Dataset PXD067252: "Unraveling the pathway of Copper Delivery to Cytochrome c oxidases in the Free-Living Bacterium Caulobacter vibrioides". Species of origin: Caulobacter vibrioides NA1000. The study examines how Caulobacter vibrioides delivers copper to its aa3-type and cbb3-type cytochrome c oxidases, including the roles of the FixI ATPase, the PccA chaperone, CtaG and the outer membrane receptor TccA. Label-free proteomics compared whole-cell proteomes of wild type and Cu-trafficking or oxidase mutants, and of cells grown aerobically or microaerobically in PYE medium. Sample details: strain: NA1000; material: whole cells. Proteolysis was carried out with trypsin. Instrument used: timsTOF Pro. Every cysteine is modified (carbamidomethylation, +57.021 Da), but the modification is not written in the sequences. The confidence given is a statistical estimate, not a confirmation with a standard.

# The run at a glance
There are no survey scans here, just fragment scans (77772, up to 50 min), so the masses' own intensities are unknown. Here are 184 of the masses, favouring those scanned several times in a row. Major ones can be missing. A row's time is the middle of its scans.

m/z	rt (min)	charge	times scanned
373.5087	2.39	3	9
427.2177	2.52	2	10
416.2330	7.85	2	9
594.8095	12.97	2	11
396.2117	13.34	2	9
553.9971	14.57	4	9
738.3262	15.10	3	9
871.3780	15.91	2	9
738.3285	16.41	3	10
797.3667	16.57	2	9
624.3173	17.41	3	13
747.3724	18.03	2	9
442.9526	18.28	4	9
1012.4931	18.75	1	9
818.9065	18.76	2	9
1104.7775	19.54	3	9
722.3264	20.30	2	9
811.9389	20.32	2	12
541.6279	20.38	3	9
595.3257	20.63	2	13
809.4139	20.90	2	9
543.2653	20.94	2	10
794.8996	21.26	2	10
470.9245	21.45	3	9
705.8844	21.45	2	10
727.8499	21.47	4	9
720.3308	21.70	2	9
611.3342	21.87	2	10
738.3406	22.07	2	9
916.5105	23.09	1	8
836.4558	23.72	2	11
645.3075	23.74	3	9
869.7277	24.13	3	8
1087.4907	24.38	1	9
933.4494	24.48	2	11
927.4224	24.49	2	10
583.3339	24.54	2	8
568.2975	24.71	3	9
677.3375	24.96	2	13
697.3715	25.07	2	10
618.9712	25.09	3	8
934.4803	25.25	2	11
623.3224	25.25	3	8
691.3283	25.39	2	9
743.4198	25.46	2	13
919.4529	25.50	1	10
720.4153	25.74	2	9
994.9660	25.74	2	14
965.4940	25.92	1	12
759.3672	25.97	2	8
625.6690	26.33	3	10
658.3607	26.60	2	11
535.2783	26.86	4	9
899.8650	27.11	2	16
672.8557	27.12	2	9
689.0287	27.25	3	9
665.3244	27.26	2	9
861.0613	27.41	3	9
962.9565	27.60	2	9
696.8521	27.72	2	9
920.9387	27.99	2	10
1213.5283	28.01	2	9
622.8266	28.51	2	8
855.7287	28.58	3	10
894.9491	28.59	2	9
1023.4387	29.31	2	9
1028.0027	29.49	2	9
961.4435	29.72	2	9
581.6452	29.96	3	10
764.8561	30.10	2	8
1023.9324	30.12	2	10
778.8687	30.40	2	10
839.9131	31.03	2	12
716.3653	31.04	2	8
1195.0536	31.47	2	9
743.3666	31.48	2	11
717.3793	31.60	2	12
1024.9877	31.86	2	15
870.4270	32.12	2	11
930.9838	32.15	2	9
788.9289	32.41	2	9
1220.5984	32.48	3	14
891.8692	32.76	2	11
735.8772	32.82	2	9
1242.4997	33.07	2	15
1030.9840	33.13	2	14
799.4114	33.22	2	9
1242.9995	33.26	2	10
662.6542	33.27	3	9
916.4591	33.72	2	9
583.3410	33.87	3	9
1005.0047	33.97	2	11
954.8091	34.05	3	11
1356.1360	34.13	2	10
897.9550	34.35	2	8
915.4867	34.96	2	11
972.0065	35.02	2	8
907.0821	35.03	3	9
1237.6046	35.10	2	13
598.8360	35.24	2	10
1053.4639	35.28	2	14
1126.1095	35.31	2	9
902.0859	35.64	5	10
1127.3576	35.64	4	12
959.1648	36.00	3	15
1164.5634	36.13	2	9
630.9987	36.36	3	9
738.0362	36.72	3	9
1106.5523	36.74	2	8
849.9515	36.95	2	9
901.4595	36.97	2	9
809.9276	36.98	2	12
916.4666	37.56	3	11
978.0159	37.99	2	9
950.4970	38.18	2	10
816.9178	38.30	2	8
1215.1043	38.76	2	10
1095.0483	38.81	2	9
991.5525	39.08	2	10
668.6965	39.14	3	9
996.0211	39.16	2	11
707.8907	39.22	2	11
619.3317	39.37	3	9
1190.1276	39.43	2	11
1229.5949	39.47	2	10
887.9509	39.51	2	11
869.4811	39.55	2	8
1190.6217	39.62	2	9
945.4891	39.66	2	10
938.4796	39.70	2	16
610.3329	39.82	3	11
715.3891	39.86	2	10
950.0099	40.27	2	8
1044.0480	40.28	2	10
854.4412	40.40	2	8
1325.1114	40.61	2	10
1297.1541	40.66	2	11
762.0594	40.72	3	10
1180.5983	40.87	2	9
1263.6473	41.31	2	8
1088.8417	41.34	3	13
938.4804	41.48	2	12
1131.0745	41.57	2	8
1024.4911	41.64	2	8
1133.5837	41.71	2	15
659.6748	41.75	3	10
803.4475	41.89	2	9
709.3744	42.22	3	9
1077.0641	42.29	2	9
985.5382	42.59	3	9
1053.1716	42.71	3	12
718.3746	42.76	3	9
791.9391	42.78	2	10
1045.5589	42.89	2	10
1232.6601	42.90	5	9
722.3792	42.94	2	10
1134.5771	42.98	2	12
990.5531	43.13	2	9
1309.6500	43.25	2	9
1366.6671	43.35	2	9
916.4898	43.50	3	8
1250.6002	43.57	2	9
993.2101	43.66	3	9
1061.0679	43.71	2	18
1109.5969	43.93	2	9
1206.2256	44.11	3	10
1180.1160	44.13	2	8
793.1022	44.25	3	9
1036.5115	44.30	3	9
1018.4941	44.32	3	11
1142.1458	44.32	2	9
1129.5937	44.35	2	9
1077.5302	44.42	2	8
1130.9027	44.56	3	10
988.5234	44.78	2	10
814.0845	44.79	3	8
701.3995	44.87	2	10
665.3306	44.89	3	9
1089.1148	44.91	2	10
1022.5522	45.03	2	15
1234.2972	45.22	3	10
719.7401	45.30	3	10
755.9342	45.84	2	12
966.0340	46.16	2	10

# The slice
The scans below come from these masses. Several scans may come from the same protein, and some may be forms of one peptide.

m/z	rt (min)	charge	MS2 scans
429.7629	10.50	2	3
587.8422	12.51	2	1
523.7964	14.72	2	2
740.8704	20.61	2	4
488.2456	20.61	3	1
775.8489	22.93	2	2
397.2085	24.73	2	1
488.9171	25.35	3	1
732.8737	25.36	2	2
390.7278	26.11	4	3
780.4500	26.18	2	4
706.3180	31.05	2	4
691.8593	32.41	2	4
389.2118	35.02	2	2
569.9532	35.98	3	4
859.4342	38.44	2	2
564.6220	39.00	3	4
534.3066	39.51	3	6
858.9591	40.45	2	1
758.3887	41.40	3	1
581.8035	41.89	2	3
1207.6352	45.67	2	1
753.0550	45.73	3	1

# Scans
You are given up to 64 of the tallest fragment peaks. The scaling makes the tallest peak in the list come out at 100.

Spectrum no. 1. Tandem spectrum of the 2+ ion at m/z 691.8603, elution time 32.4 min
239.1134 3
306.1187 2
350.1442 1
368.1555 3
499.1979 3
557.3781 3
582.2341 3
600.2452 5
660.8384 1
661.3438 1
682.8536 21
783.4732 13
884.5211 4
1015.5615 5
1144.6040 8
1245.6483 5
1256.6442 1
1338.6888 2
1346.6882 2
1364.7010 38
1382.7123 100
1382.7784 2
Fragment annotation: 557.3781 y5 | 783.4732 y7 | 884.5211 y8 | 1015.5615 y9 | 1144.6040 y10 | 1245.6483 y11 | 239.1134 b2 | 368.1555 b3 | 499.1979 b4 | 600.2452 b5 | 350.1442 b3-H2O | 582.2341 b5-H2O | 682.8536 precursor-H2O++ | 1382.7123 precursor
Sequence: HTEMTPEGVLLR
Probability correct: 99%
Competing matches: none in contention
From: DNA-directed RNA polymerase subunit beta' (rpoC, Q9AAU1)

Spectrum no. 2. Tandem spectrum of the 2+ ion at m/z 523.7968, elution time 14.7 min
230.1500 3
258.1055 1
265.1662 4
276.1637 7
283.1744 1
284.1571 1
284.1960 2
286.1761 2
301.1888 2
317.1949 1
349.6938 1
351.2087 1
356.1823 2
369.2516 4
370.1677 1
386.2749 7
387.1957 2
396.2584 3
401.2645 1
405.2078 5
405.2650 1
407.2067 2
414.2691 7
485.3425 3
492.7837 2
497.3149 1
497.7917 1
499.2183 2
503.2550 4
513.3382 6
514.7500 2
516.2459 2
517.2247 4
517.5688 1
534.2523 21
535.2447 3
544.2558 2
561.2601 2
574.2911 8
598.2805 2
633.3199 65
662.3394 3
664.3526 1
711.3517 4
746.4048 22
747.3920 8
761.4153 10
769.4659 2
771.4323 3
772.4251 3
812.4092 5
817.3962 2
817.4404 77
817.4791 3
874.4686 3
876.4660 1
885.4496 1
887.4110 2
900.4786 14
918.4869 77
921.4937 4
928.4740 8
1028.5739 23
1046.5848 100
Fragment annotation: 276.1637 y2 | 405.2078 y3 | 534.2523 y4 | 633.3199 y5 | 746.4048 y6 | 817.4404 y7 | 918.4869 y8 | 230.1500 b2 | 301.1888 b3 | 414.2691 b4 | 513.3382 b5 | 771.4323 b7 | 387.1957 y3-H2O | 516.2459 y4-H2O | 517.2247 y4-NH3 | 900.4786 y8-H2O | 283.1744 b3-H2O | 284.1571 b3-NH3 | 396.2584 b4-H2O | 386.2749 a4 | 485.3425 a5 | 1046.5848 precursor | 284.1960 AIV internal | 286.1761 TAI internal
Sequence: KTAIVEETR
Probability correct: 99%
Competing matches: none in contention
From: DNA-directed RNA polymerase subunit beta' (rpoC, Q9AAU1)
Probably co-isolated: SFTHAADAAR (2+), giving 317.1949 y3 | 503.2550 y5 | 574.2911 y6 | 711.3517 y7

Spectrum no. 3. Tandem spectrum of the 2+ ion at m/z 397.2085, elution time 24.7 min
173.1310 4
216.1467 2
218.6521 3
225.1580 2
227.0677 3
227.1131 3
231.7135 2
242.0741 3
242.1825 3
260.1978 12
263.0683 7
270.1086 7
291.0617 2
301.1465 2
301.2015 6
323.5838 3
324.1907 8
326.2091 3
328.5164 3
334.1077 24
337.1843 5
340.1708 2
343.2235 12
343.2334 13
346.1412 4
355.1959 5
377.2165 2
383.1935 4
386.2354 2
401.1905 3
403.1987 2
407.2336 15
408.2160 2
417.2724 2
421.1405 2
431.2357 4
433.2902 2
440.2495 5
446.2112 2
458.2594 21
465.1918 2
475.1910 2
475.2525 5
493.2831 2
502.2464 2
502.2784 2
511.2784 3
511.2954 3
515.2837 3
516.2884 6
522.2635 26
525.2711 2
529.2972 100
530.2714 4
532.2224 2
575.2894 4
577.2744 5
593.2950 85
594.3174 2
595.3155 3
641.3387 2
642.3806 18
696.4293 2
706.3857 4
Fragment annotation: 260.1978 y2 | 407.2336 y3 | 522.2635 y4 | 593.2950 y5 | 706.3857 y6 | 343.2334 y3-CH4SO | 458.2594 y4-CH4SO | 529.2972 y5-CH4SO | 575.2894 y5-H2O | 642.3806 y6-CH4SO | 173.1310 a2 | 334.1077 ADM[Oxidation] internal
Sequence: SLADM[Oxidation]LK
Probability correct: 99%
Competing matches: none in contention
From: DNA-directed RNA polymerase subunit beta' (rpoC, Q9AAU1)

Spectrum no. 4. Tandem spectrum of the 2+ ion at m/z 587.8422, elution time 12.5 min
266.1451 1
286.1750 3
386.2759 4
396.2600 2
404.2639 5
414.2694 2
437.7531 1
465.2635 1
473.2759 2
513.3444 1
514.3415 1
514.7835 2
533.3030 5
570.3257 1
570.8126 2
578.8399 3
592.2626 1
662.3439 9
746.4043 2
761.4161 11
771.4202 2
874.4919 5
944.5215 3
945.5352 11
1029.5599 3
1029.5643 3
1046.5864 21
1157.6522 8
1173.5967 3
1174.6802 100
Against scan 2, this peptide measures about 128.09 Da heavier. Shared peaks include that scan's b4, b5 and b7. Shifted by that mass: scan 2's y2 to 404.2639 (y3 here), y3 to 533.3030 (y4 here), y4 to 662.3439 (y5 here), y5 to 761.4161 (y6 here), y6 to 874.4919 (y7 here).
Fragment annotation: 404.2639 y3 | 533.3030 y4 | 662.3439 y5 | 761.4161 y6 | 874.4919 y7 | 437.7531 y7++ | 945.5352 y8 | 473.2759 y8++ | 1046.5864 y9 | 414.2694 b4 | 513.3444 b5 | 771.4202 b7 | 514.7835 b9++ | 1029.5599 y9-NH3 | 396.2600 b4-H2O | 386.2759 a4 | 578.8399 precursor-H2O++ | 1174.6802 precursor | 286.1750 TAI internal
Sequence: KTAIVEETRK
Probability correct: 99%
Competing matches: none in contention
From: DNA-directed RNA polymerase subunit beta' (rpoC, Q9AAU1)

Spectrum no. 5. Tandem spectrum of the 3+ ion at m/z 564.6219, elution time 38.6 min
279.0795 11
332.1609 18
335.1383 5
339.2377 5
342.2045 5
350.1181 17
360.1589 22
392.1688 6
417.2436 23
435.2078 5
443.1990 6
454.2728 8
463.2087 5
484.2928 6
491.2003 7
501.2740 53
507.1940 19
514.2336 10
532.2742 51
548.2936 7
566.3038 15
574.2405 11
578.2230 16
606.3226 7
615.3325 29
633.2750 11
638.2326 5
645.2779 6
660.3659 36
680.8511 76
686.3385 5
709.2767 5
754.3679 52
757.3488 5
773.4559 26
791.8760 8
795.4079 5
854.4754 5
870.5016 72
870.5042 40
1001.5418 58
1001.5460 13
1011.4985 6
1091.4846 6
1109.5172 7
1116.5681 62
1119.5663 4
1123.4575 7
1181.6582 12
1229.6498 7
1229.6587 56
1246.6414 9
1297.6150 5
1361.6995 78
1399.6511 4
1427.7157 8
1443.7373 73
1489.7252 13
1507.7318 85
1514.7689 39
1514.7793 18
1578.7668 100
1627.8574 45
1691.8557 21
Fragment annotation: 417.2436 y3 | 532.2742 y4 | 660.3659 y5 | 773.4559 y6 | 870.5042 y7 | 1001.5460 y8 | 501.2740 y8++ | 1116.5681 y9 | 1229.6587 y10 | 615.3325 y10++ | 680.8511 y11++ | 1507.7318 y12 | 754.3679 y12++ | 1578.7668 y13 | 332.1609 b3 | 463.2087 b4 | 606.3226 y10-H2O++ | 1443.7373 y12-CH4SO | 1489.7252 y12-H2O | 1514.7689 y13-CH4SO | 686.3385 b12-NH3++ | 435.2078 a4 | 1691.8557 precursor | 339.2377 PLK internal | 350.1181 AM[Oxidation]M internal | 360.1589 MLD internal | 392.1688 M[Oxidation]ML internal | 491.2003 MLDM internal | 507.1940 M[Oxidation]MLD internal
Sequence: IAM[Oxidation]MLDMPLKDIER
Probability correct: 99%
Competing matches: none in contention
From: DNA-directed RNA polymerase subunit beta' (rpoC, Q9AAU1)

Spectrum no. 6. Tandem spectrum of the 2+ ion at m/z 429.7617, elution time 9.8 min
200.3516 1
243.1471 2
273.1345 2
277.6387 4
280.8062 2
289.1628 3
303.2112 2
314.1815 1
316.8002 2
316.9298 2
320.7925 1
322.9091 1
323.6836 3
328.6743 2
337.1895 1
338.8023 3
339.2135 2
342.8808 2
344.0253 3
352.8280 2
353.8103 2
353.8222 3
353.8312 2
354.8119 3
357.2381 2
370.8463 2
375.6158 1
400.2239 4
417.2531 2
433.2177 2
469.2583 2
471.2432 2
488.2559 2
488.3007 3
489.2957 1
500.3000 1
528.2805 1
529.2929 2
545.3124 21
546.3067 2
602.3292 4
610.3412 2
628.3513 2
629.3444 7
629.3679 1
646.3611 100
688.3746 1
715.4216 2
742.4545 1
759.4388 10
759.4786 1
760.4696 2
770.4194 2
Fragment annotation: 303.2112 y2 | 417.2531 y3 | 488.3007 y4 | 545.3124 y5 | 646.3611 y6 | 323.6836 y6++ | 759.4388 y7 | 400.2239 y3-NH3 | 528.2805 y5-NH3 | 628.3513 y6-H2O | 629.3444 y6-NH3 | 314.1815 ANK internal
Sequence: VITGANKR
Probability correct: 99%
Competing matches: none in contention
From: DNA-directed RNA polymerase subunit beta' (rpoC, Q9AAU1)

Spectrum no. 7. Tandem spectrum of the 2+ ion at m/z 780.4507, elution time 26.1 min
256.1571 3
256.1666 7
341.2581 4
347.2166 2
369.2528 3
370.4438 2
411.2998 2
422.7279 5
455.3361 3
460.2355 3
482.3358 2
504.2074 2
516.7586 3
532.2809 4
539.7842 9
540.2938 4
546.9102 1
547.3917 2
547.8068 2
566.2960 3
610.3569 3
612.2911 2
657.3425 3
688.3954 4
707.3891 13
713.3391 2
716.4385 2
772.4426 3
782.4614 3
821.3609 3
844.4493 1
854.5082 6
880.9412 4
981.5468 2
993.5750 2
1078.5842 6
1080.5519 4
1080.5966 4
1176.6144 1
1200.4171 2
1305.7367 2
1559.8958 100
Fragment annotation: 707.3891 y6 | 844.4493 y7 | 422.7279 y7++ | 1078.5842 y9 | 539.7842 y9++ | 688.3954 y12++ | 256.1666 b3 | 369.2528 b4 | 482.3358 b5 | 716.4385 b7 | 1559.8958 precursor
Sequence: IAALLPHHPQIGHR
Probability correct: 90%
Competing matches: none in contention
From: DNA-directed RNA polymerase subunit beta' (rpoC, Q9AAU1)

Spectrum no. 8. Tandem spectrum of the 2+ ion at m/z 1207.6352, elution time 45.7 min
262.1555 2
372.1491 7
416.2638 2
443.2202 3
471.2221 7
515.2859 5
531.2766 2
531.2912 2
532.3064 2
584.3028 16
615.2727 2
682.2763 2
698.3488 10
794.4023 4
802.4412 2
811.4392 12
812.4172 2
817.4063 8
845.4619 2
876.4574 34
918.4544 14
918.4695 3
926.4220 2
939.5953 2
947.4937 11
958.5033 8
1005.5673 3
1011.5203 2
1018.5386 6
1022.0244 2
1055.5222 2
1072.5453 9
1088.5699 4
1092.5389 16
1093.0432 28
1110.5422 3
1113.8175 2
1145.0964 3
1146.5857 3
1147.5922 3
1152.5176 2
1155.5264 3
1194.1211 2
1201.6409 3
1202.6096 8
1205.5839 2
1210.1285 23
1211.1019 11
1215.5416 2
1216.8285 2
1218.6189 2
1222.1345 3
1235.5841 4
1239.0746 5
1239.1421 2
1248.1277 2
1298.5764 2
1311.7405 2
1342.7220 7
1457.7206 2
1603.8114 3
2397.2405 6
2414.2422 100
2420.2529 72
Fragment annotation: 416.2638 y3 | 531.2912 y4 | 876.4574 y7 | 947.4937 y8 | 1018.5386 y9 | 1146.5857 y10 | 1342.7220 y12 | 1603.8114 y14 | 372.1491 b3 | 471.2221 b4 | 584.3028 b5 | 698.3488 b6 | 811.4392 b7 | 958.5033 b8 | 1072.5453 b9 | 794.4023 b7-NH3 | 1055.5222 b9-NH3 | 2414.2422 precursor | 1147.5922 y10 isotope
Sequence: NQEVLNIFNPVQAAPTFDQIR
Probability correct: 99%
Competing matches: none in contention
From: DNA-directed RNA polymerase subunit beta' (rpoC, Q9AAU1)

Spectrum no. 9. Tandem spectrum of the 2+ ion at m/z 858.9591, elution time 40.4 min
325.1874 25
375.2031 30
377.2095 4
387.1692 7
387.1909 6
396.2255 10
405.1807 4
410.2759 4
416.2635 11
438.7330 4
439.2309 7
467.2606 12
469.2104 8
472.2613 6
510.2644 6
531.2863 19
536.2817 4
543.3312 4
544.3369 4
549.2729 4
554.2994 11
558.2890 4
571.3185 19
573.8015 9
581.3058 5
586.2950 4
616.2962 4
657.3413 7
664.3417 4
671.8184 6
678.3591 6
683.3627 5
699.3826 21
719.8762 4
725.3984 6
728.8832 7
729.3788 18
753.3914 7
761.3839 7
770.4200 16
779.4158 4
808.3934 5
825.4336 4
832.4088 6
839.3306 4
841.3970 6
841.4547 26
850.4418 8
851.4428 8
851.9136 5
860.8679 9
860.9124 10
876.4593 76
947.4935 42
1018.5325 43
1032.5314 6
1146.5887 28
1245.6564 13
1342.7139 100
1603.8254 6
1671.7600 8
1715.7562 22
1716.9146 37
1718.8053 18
Against scan 8, the neutral mass is about 697.35 Da lighter. Recurring here: scan 8's y3, y4, y7, y8, y9, y10, y12 and y14. Moved by the same mass: that scan's b9 to 375.2031 (b3 here).
Fragment annotation: 416.2635 y3 | 531.2863 y4 | 678.3591 y5 | 779.4158 y6 | 876.4593 y7 | 438.7330 y7++ | 947.4935 y8 | 1018.5325 y9 | 1146.5887 y10 | 573.8015 y10++ | 1245.6564 y11 | 1342.7139 y12 | 728.8832 y13++ | 1603.8254 y14 | 375.2031 b3 | 472.2613 b4 | 571.3185 b5 | 699.3826 b6 | 770.4200 b7 | 841.4547 b8 | 761.3839 y6-H2O | 719.8762 y13-H2O++ | 554.2994 b5-NH3 | 753.3914 b7-NH3 | 543.3312 a5 | 850.4418 precursor-NH3++ | 1716.9146 precursor | 325.1874 PVQ internal | 396.2255 PVQA internal | 439.2309 NPVQ internal | 467.2606 PVQAA internal
Sequence: IFNPVQAAPTFDQIR
Probability correct: 99%
Competing matches: none in contention
From: DNA-directed RNA polymerase subunit beta' (rpoC, Q9AAU1)

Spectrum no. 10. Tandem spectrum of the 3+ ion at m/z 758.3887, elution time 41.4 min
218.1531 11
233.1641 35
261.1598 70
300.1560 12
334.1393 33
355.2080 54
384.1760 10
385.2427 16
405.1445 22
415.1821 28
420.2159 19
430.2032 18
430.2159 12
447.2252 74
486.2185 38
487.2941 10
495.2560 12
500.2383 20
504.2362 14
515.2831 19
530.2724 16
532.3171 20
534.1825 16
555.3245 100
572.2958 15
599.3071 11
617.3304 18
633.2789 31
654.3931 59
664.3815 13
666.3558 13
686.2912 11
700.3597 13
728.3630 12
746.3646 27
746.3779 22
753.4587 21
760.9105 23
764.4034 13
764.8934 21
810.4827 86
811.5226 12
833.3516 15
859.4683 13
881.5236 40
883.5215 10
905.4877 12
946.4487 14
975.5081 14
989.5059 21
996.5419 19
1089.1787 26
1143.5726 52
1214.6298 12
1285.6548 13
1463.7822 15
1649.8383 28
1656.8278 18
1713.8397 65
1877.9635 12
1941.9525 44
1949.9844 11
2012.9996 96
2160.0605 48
Fragment annotation: 218.1531 y2 | 355.2080 y3 | 555.3245 y5 | 654.3931 y6 | 753.4587 y7 | 810.4827 y8 | 881.5236 y9 | 996.5419 y10 | 1143.5726 y11 | 572.2958 y11++ | 1214.6298 y12 | 1285.6548 y13 | 764.4034 y15++ | 1656.8278 y16 | 1713.8397 y17 | 1941.9525 y19 | 2012.9996 y20 | 2160.0605 y21 | 261.1598 b2 | 447.2252 b4 | 617.3304 b6 | 746.3779 b7 | 859.4683 b8 | 1463.7822 y15-CH4SO | 1877.9635 y19-CH4SO | 599.3071 b6-H2O | 728.3630 b7-H2O | 233.1641 a2 | 300.1560 ADL internal | 334.1393 FAD internal | 405.1445 AAM[Oxidation]D internal | 415.1821 DLGE internal
Sequence: IFADLGEIEAAM[Oxidation]DAGVVSLHAK
Probability correct: 99%
Competing matches: none in contention
From: DNA-directed RNA polymerase subunit beta' (rpoC, Q9AAU1)

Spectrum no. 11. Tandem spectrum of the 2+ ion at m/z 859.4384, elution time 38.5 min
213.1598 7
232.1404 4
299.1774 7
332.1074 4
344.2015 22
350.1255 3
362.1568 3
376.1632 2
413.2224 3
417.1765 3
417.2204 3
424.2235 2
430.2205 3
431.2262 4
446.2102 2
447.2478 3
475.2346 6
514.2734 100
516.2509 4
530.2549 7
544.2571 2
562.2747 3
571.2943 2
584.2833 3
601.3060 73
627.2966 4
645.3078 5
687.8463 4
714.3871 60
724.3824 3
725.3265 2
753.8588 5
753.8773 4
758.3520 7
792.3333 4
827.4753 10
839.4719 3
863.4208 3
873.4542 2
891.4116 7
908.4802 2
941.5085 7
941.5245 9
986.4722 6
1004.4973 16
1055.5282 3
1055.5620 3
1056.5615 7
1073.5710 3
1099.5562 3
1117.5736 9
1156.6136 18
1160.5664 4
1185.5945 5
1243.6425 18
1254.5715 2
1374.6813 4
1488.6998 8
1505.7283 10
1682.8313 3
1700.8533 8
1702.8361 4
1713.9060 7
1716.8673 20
Fragment annotation: 232.1404 y2 | 417.2204 y4 | 514.2734 y5 | 601.3060 y6 | 714.3871 y7 | 827.4753 y8 | 941.5085 y9 | 1055.5620 y10 | 1156.6136 y11 | 1243.6425 y12 | 1374.6813 y13 | 687.8463 y13++ | 1505.7283 y14 | 213.1598 b2 | 344.2015 b3 | 562.2747 b5 | 891.4116 b8 | 1004.4973 b9 | 1117.5736 b10 | 584.2833 y6-NH3 | 1488.6998 y14-NH3 | 544.2571 b5-H2O | 645.3078 b6-H2O | 986.4722 b9-H2O | 1099.5562 b10-H2O | 417.1765 STNN internal
Sequence: VLMMSTNNILSPANGR
Probability correct: 99%
Competing matches: none in contention
From: DNA-directed RNA polymerase subunit beta' (rpoC, Q9AAU1)

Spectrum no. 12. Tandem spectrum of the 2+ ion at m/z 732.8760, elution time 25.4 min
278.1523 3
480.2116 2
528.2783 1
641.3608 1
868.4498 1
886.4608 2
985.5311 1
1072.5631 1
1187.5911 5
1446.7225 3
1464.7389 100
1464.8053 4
Fragment annotation: 278.1523 y2 | 480.2116 y4 | 528.2783 b4 | 641.3608 b5 | 886.4608 b8 | 985.5311 b9 | 1072.5631 b10 | 1187.5911 b11 | 868.4498 b8-H2O | 1464.7389 precursor
Sequence: LREELSGTVSDMK
Probability correct: 90%
Competing matches: none in contention
From: DNA-directed RNA polymerase subunit beta' (rpoC, Q9AAU1)

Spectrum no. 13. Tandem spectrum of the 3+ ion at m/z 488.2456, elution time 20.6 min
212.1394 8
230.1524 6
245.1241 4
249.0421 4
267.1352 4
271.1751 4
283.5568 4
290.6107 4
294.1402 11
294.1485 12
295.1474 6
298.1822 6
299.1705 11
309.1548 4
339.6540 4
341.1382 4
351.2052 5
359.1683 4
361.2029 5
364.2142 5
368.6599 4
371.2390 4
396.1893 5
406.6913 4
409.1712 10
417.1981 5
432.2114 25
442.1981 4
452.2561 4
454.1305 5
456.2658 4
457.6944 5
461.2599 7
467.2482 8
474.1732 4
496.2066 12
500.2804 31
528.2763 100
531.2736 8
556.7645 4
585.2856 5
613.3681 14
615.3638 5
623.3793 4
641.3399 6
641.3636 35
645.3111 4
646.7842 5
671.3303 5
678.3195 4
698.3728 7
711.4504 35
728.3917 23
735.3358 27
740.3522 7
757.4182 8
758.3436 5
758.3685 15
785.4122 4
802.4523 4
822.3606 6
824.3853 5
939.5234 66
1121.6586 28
Fragment annotation: 294.1485 y2 | 409.1712 y3 | 496.2066 y4 | 678.3195 y6 | 339.6540 y6++ | 735.3358 y7 | 822.3606 y8 | 528.2763 b4 | 641.3636 b5 | 728.3917 b6 | 785.4122 b7 | 585.2856 b11++ | 531.2736 y5-CH4SO | 671.3303 y7-CH4SO | 359.1683 y7-H2O++ | 758.3685 y8-CH4SO | 371.2390 a3 | 500.2804 a4 | 613.3681 a5 | 757.4182 a7
Sequence: LREELSGT[Dehydrated]VSDM[Oxidation]K
Probability correct: 85%
Competing matches: none in contention
From: DNA-directed RNA polymerase subunit beta' (rpoC, Q9AAU1)

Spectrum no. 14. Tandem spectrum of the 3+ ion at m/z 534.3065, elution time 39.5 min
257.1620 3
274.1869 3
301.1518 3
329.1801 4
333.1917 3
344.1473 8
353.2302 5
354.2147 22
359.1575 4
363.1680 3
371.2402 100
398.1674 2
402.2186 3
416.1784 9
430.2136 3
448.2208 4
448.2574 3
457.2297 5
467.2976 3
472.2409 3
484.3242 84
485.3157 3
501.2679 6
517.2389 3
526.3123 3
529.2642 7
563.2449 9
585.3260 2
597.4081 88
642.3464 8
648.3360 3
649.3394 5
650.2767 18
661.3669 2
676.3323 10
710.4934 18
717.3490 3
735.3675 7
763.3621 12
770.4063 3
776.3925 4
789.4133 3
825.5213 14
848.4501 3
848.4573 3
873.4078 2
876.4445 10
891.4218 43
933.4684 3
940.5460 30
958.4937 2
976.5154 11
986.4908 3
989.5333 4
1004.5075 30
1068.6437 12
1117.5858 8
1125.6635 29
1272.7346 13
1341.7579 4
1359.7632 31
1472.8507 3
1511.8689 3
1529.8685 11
Fragment annotation: 274.1869 y2 | 371.2402 y3 | 484.3242 y4 | 597.4081 y5 | 710.4934 y6 | 825.5213 y7 | 940.5460 y8 | 1068.6437 y9 | 1125.6635 y10 | 1272.7346 y11 | 1359.7632 y12 | 1472.8507 y13 | 1529.8685 y14 | 329.1801 b4 | 661.3669 b7 | 776.3925 b8 | 891.4218 b9 | 1004.5075 b10 | 1117.5858 b11 | 257.1620 y2-NH3 | 353.2302 y3-H2O | 354.2147 y3-NH3 | 467.2976 y4-NH3 | 526.3123 y9-NH3++ | 1341.7579 y12-H2O | 1511.8689 y14-H2O | 873.4078 b9-H2O | 986.4908 b10-H2O | 976.5154 a10 | 301.1518 GKD internal | 333.1917 FGK internal | 344.1473 DDI internal | 359.1575 KDD internal | 416.1784 GKDD internal | 448.2208 FGKD internal | 457.2297 DDII internal | 472.2409 KDDI internal
Sequence: AGISFGKDDIIIPVR
Probability correct: 99%
Competing matches: none in contention
From: DNA-directed RNA polymerase subunit beta' (rpoC, Q9AAU1)

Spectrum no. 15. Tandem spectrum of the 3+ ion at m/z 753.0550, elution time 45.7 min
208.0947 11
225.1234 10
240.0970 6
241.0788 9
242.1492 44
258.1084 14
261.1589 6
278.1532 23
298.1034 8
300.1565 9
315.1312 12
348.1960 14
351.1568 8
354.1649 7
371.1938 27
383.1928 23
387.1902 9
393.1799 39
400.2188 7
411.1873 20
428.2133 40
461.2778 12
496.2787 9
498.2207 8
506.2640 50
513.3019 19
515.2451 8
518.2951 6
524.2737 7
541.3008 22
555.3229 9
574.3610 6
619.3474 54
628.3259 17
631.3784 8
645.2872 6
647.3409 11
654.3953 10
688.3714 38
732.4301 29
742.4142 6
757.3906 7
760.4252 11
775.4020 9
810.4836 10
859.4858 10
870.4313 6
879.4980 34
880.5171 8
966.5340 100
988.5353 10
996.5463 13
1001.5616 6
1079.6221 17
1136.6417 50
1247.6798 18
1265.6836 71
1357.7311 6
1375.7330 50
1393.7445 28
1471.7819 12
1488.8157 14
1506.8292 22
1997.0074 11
Against scan 10, this peptide measures about 16.00 Da lighter. Recurring here: that scan's b2, y5, y6, y8 and y10. Shifted by that mass: scan 10's y20 to 1997.0074.
Fragment annotation: 555.3229 y5 | 654.3953 y6 | 810.4836 y8 | 996.5463 y10 | 1997.0074 y20 | 261.1589 b2
Sequence: IFADLGEIEAAMDAGVVSLHAK
Probability correct: 60%
Competing matches: none in contention
From: DNA-directed RNA polymerase subunit beta' (rpoC, Q9AAU1), if the peptide is right

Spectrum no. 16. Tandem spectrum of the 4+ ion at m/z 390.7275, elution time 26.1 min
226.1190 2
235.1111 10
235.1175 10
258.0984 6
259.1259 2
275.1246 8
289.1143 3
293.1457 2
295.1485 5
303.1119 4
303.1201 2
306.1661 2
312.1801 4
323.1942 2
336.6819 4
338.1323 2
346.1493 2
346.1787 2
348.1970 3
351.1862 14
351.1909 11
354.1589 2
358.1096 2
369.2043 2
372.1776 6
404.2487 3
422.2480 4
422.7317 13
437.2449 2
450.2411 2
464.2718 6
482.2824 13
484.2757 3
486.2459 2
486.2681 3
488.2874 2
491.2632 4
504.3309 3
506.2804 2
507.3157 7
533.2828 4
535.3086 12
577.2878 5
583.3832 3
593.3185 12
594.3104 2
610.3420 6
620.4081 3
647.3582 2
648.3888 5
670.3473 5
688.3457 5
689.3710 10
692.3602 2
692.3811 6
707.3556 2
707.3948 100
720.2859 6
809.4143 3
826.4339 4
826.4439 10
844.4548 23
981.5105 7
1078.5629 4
The same neutral mass as scan 7, at another charge and at about the same time. Recurring here: scan 7's y6, y7, y7++ and y9.
Fragment annotation: 312.1801 y2 | 369.2043 y3 | 482.2824 y4 | 610.3420 y5 | 707.3948 y6 | 844.4548 y7 | 422.7317 y7++ | 981.5105 y8 | 491.2632 y8++ | 1078.5629 y9 | 295.1485 y2-NH3 | 351.1909 y3-H2O | 464.2718 y4-H2O | 593.3185 y5-NH3 | 226.1190 PQ internal | 235.1175 PH internal | 275.1246 HH internal | 372.1776 PHH internal | 533.2828 PQIGH internal
Sequence: IAALLPHHPQIGHR
Probability correct: 99%
Competing matches: none in contention
From: DNA-directed RNA polymerase subunit beta' (rpoC, Q9AAU1)

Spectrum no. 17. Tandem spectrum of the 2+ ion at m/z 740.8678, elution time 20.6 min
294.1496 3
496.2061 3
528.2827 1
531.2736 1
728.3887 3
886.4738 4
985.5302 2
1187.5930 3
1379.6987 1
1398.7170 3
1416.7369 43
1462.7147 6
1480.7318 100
Relative to scan 12, this peptide measures about 15.98 Da heavier. Shared peaks include that scan's b4, b8, b9 and b11. Shifted by that mass: scan 12's y4 to 496.2061.
Fragment annotation: 294.1496 y2 | 496.2061 y4 | 528.2827 b4 | 728.3887 b6 | 886.4738 b8 | 985.5302 b9 | 1187.5930 b11 | 1480.7318 precursor
Sequence: LREELSGTVSDM[Oxidation]K
Probability correct: 90%
Competing matches: none in contention
From: DNA-directed RNA polymerase subunit beta' (rpoC, Q9AAU1)

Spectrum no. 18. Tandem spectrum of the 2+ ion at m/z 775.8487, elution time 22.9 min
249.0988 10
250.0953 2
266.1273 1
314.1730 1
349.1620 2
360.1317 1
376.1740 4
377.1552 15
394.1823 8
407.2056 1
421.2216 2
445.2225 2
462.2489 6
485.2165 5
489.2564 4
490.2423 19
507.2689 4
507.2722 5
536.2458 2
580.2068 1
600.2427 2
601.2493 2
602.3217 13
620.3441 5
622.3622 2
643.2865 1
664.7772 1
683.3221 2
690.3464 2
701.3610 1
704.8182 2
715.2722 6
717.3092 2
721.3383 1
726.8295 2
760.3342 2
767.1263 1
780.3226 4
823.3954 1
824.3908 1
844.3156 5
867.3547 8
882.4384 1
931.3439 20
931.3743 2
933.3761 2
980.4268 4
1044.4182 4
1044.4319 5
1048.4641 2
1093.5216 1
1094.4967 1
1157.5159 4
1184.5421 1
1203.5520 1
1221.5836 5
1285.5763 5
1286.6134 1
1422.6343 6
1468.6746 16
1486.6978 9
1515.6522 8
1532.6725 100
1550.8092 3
Fragment annotation: 485.2165 y3 | 600.2427 y4 | 715.2722 y5 | 844.3156 y6 | 931.3439 y7 | 1044.4319 y8 | 1157.5159 y9 | 1285.5763 y10 | 643.2865 y10++ | 1422.6343 y11 | 266.1273 b2 | 394.1823 b3 | 507.2689 b4 | 620.3441 b5 | 421.2216 y3-CH4SO | 536.2458 y4-CH4SO | 867.3547 y7-CH4SO | 980.4268 y8-CH4SO | 1093.5216 y9-CH4SO | 1221.5836 y10-CH4SO | 249.0988 b2-NH3 | 376.1740 b3-H2O | 377.1552 b3-NH3 | 489.2564 b4-H2O | 490.2423 b4-NH3 | 690.3464 b6-NH3 | 1048.4641 b9-H2O
Sequence: QHQLLSEDDYM[Oxidation]R
Probability correct: 99%
Competing matches: none in contention
From: DNA-directed RNA polymerase subunit beta' (rpoC, Q9AAU1)

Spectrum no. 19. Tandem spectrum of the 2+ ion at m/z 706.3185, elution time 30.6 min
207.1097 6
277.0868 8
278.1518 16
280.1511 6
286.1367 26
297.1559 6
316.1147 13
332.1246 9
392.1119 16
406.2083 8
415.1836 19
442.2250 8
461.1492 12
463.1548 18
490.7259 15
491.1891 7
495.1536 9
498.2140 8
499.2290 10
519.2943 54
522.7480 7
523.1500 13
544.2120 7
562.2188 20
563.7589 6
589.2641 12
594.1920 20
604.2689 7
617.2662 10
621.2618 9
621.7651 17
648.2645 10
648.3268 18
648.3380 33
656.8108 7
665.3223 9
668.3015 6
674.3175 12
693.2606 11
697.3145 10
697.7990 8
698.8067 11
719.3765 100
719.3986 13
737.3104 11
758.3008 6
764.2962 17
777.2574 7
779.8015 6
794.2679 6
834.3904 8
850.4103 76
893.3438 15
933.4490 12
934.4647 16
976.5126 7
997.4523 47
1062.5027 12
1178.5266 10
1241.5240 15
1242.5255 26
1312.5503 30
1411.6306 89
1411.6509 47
Fragment annotation: 278.1518 y2 | 406.2083 y3 | 519.2943 y4 | 648.3380 y5 | 719.3765 y6 | 850.4103 y7 | 997.4523 y8 | 499.2290 y8++ | 563.7589 y9++ | 1241.5240 y10 | 621.2618 y10++ | 1312.5503 y11 | 286.1367 b3 | 415.1836 b4 | 562.2188 b5 | 693.2606 b6 | 764.2962 b7 | 893.3438 b8 | 933.4490 y8-CH4SO | 490.7259 y8-NH3++ | 1062.5027 y9-CH4SO | 589.2641 y10-CH4SO++ | 648.2645 y11-NH3++ | 544.2120 b5-H2O | 674.3175 precursor-CH4SO++ | 697.3145 precursor-H2O++ | 697.7990 precursor-NH3++ | 1411.6306 precursor | 277.0868 EM[Oxidation] internal | 316.1147 ADE internal | 332.1246 MAE internal | 392.1119 DEM[Oxidation] internal | 523.1500 DEM[Oxidation]M internal
Sequence: VADEM[Oxidation]MAELQMK
Probability correct: 99%
Competing matches: none in contention
From: DNA-directed RNA polymerase subunit beta' (rpoC, Q9AAU1)

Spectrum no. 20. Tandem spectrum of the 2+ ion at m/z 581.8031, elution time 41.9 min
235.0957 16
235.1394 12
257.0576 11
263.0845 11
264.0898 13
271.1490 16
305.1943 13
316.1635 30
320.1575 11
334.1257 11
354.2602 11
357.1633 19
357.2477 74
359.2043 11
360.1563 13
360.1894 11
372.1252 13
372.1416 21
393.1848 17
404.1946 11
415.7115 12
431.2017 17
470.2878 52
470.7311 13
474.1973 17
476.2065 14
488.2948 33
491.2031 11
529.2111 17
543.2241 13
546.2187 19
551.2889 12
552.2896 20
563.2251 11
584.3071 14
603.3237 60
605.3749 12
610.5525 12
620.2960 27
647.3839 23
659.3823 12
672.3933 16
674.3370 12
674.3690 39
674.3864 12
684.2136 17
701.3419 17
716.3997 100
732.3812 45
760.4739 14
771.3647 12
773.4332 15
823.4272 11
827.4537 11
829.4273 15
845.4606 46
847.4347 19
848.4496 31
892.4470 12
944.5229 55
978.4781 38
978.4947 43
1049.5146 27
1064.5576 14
Fragment annotation: 357.2477 y3 | 488.2948 y4 | 603.3237 y5 | 716.3997 y6 | 847.4347 y7 | 978.4781 y8 | 1049.5146 y9 | 316.1635 b3 | 829.4273 y7-H2O | 415.7115 y7-NH3++ | 334.1257 AMM internal | 360.1563 MLD internal
Sequence: IAMMLDMPLK
Probability correct: 99%
Competing matches: none in contention
From: DNA-directed RNA polymerase subunit beta' (rpoC, Q9AAU1)

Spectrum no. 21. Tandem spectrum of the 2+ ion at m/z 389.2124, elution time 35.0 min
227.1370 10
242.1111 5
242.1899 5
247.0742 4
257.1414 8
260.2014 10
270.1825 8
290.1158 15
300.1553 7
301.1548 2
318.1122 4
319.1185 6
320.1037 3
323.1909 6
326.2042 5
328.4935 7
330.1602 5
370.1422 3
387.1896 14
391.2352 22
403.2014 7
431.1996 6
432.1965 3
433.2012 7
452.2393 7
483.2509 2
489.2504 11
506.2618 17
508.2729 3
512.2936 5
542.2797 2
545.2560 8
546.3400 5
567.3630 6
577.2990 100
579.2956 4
Relative to scan 3, the neutral mass is about 15.99 Da lighter. Shifted by that mass: that scan's y3 to 391.2352, y4 to 506.2618, y5 to 577.2990.
Fragment annotation: 391.2352 y3 | 506.2618 y4 | 577.2990 y5 | 387.1896 b4 | 247.0742 DM internal | 300.1553 LAD internal | 318.1122 ADM internal
Sequence: SLADMLK
Probability correct: 99%
Competing matches: none in contention
From: DNA-directed RNA polymerase subunit beta' (rpoC, Q9AAU1)

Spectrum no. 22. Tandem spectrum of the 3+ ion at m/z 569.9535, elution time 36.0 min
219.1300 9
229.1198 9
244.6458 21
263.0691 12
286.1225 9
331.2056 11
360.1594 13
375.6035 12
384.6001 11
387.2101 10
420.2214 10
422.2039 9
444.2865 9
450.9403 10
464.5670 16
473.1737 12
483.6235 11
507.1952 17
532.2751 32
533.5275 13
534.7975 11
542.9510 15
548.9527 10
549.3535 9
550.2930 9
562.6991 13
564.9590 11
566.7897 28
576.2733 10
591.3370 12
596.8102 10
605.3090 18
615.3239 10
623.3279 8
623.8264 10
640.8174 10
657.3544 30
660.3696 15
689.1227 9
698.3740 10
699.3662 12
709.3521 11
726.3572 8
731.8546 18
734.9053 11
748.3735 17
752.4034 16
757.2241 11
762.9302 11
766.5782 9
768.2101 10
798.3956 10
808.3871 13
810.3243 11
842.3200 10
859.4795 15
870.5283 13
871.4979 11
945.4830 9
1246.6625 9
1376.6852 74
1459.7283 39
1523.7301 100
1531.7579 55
Fragment annotation: 532.2751 y4 | 660.3696 y5 | 566.7897 y9++ | 623.3279 y10++ | 1523.7301 y12 | 1459.7283 y12-CH4SO | 623.8264 y10++ isotope
Sequence: IAMM[Oxidation]LDM[Oxidation]PLKDIER
Probability correct: 45%
Competing matches: IAM[Oxidation]MLDM[Oxidation]PLKDIER, probability 40%
From: DNA-directed RNA polymerase subunit beta' (rpoC, Q9AAU1)

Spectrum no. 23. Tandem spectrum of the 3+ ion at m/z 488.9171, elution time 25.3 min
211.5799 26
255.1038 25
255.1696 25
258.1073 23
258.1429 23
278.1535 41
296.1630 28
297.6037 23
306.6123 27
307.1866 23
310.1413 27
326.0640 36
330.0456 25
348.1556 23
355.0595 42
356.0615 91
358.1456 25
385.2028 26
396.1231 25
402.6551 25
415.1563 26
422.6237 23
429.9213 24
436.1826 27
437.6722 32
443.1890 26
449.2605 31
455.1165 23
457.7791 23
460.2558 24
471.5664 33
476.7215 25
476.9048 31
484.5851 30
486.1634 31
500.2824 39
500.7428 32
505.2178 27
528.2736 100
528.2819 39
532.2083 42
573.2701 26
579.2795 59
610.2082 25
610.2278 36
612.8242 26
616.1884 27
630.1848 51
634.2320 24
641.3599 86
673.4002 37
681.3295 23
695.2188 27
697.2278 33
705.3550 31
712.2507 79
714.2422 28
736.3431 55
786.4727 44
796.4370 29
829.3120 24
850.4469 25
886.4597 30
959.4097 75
Same neutral mass as scan 12, at another charge and at about the same time. Shared peaks include that scan's b4, b5, b8 and y2.
Fragment annotation: 278.1535 y2 | 579.2795 y5 | 528.2736 b4 | 641.3599 b5 | 886.4597 b8 | 500.2824 a4
Sequence: LREELSGTVSDMK
Probability correct: 90%
Competing matches: none in contention
From: DNA-directed RNA polymerase subunit beta' (rpoC, Q9AAU1)

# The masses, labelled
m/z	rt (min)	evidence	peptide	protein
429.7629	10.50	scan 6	VITGANKR	rpoC
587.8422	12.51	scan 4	KTAIVEETRK	rpoC
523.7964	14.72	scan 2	KTAIVEETR	rpoC
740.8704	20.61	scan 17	LREELSGTVSDM[Oxidation]K	rpoC
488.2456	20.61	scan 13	LREELSGT[Dehydrated]VSDM[Oxidation]K	rpoC
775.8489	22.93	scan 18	QHQLLSEDDYM[Oxidation]R	rpoC
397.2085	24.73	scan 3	SLADM[Oxidation]LK	rpoC
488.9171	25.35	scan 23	LREELSGTVSDMK	rpoC
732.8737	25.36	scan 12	LREELSGTVSDMK	rpoC
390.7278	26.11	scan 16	IAALLPHHPQIGHR	rpoC
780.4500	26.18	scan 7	IAALLPHHPQIGHR	rpoC
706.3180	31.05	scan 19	VADEM[Oxidation]MAELQMK	rpoC
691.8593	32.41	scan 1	HTEMTPEGVLLR	rpoC
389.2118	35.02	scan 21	SLADMLK	rpoC
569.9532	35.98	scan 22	IAMM[Oxidation]LDM[Oxidation]PLKDIER (site uncertain)	rpoC
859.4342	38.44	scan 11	VLMMSTNNILSPANGR	rpoC
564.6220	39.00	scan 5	IAM[Oxidation]MLDMPLKDIER	rpoC
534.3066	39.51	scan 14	AGISFGKDDIIIPVR	rpoC
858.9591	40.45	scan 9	IFNPVQAAPTFDQIR	rpoC
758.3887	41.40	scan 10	IFADLGEIEAAM[Oxidation]DAGVVSLHAK	rpoC
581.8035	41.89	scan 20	IAMMLDMPLK	rpoC
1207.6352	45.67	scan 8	NQEVLNIFNPVQAAPTFDQIR	rpoC
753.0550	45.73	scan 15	IFADLGEIEAAMDAGVVSLHAK (uncertain)	rpoC, if the peptide is right

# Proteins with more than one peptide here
- Scans 1, 2, 3, 4, 5, 6, 7, 8, 9, 10, 11, 12, 13, 14, 16, 17, 18, 19, 20, 21, 22 and 23: 16 peptides of DNA-directed RNA polymerase subunit beta' (rpoC, Q9AAU1). These scans cover residues 2-22, 125-138, 157-168, 203-215, 317-324, 328-334, 484-499, 528-549, 554-565, 577-590, 635-659 and 693-704 of its 1396 residues. Scan 15 may belong here too.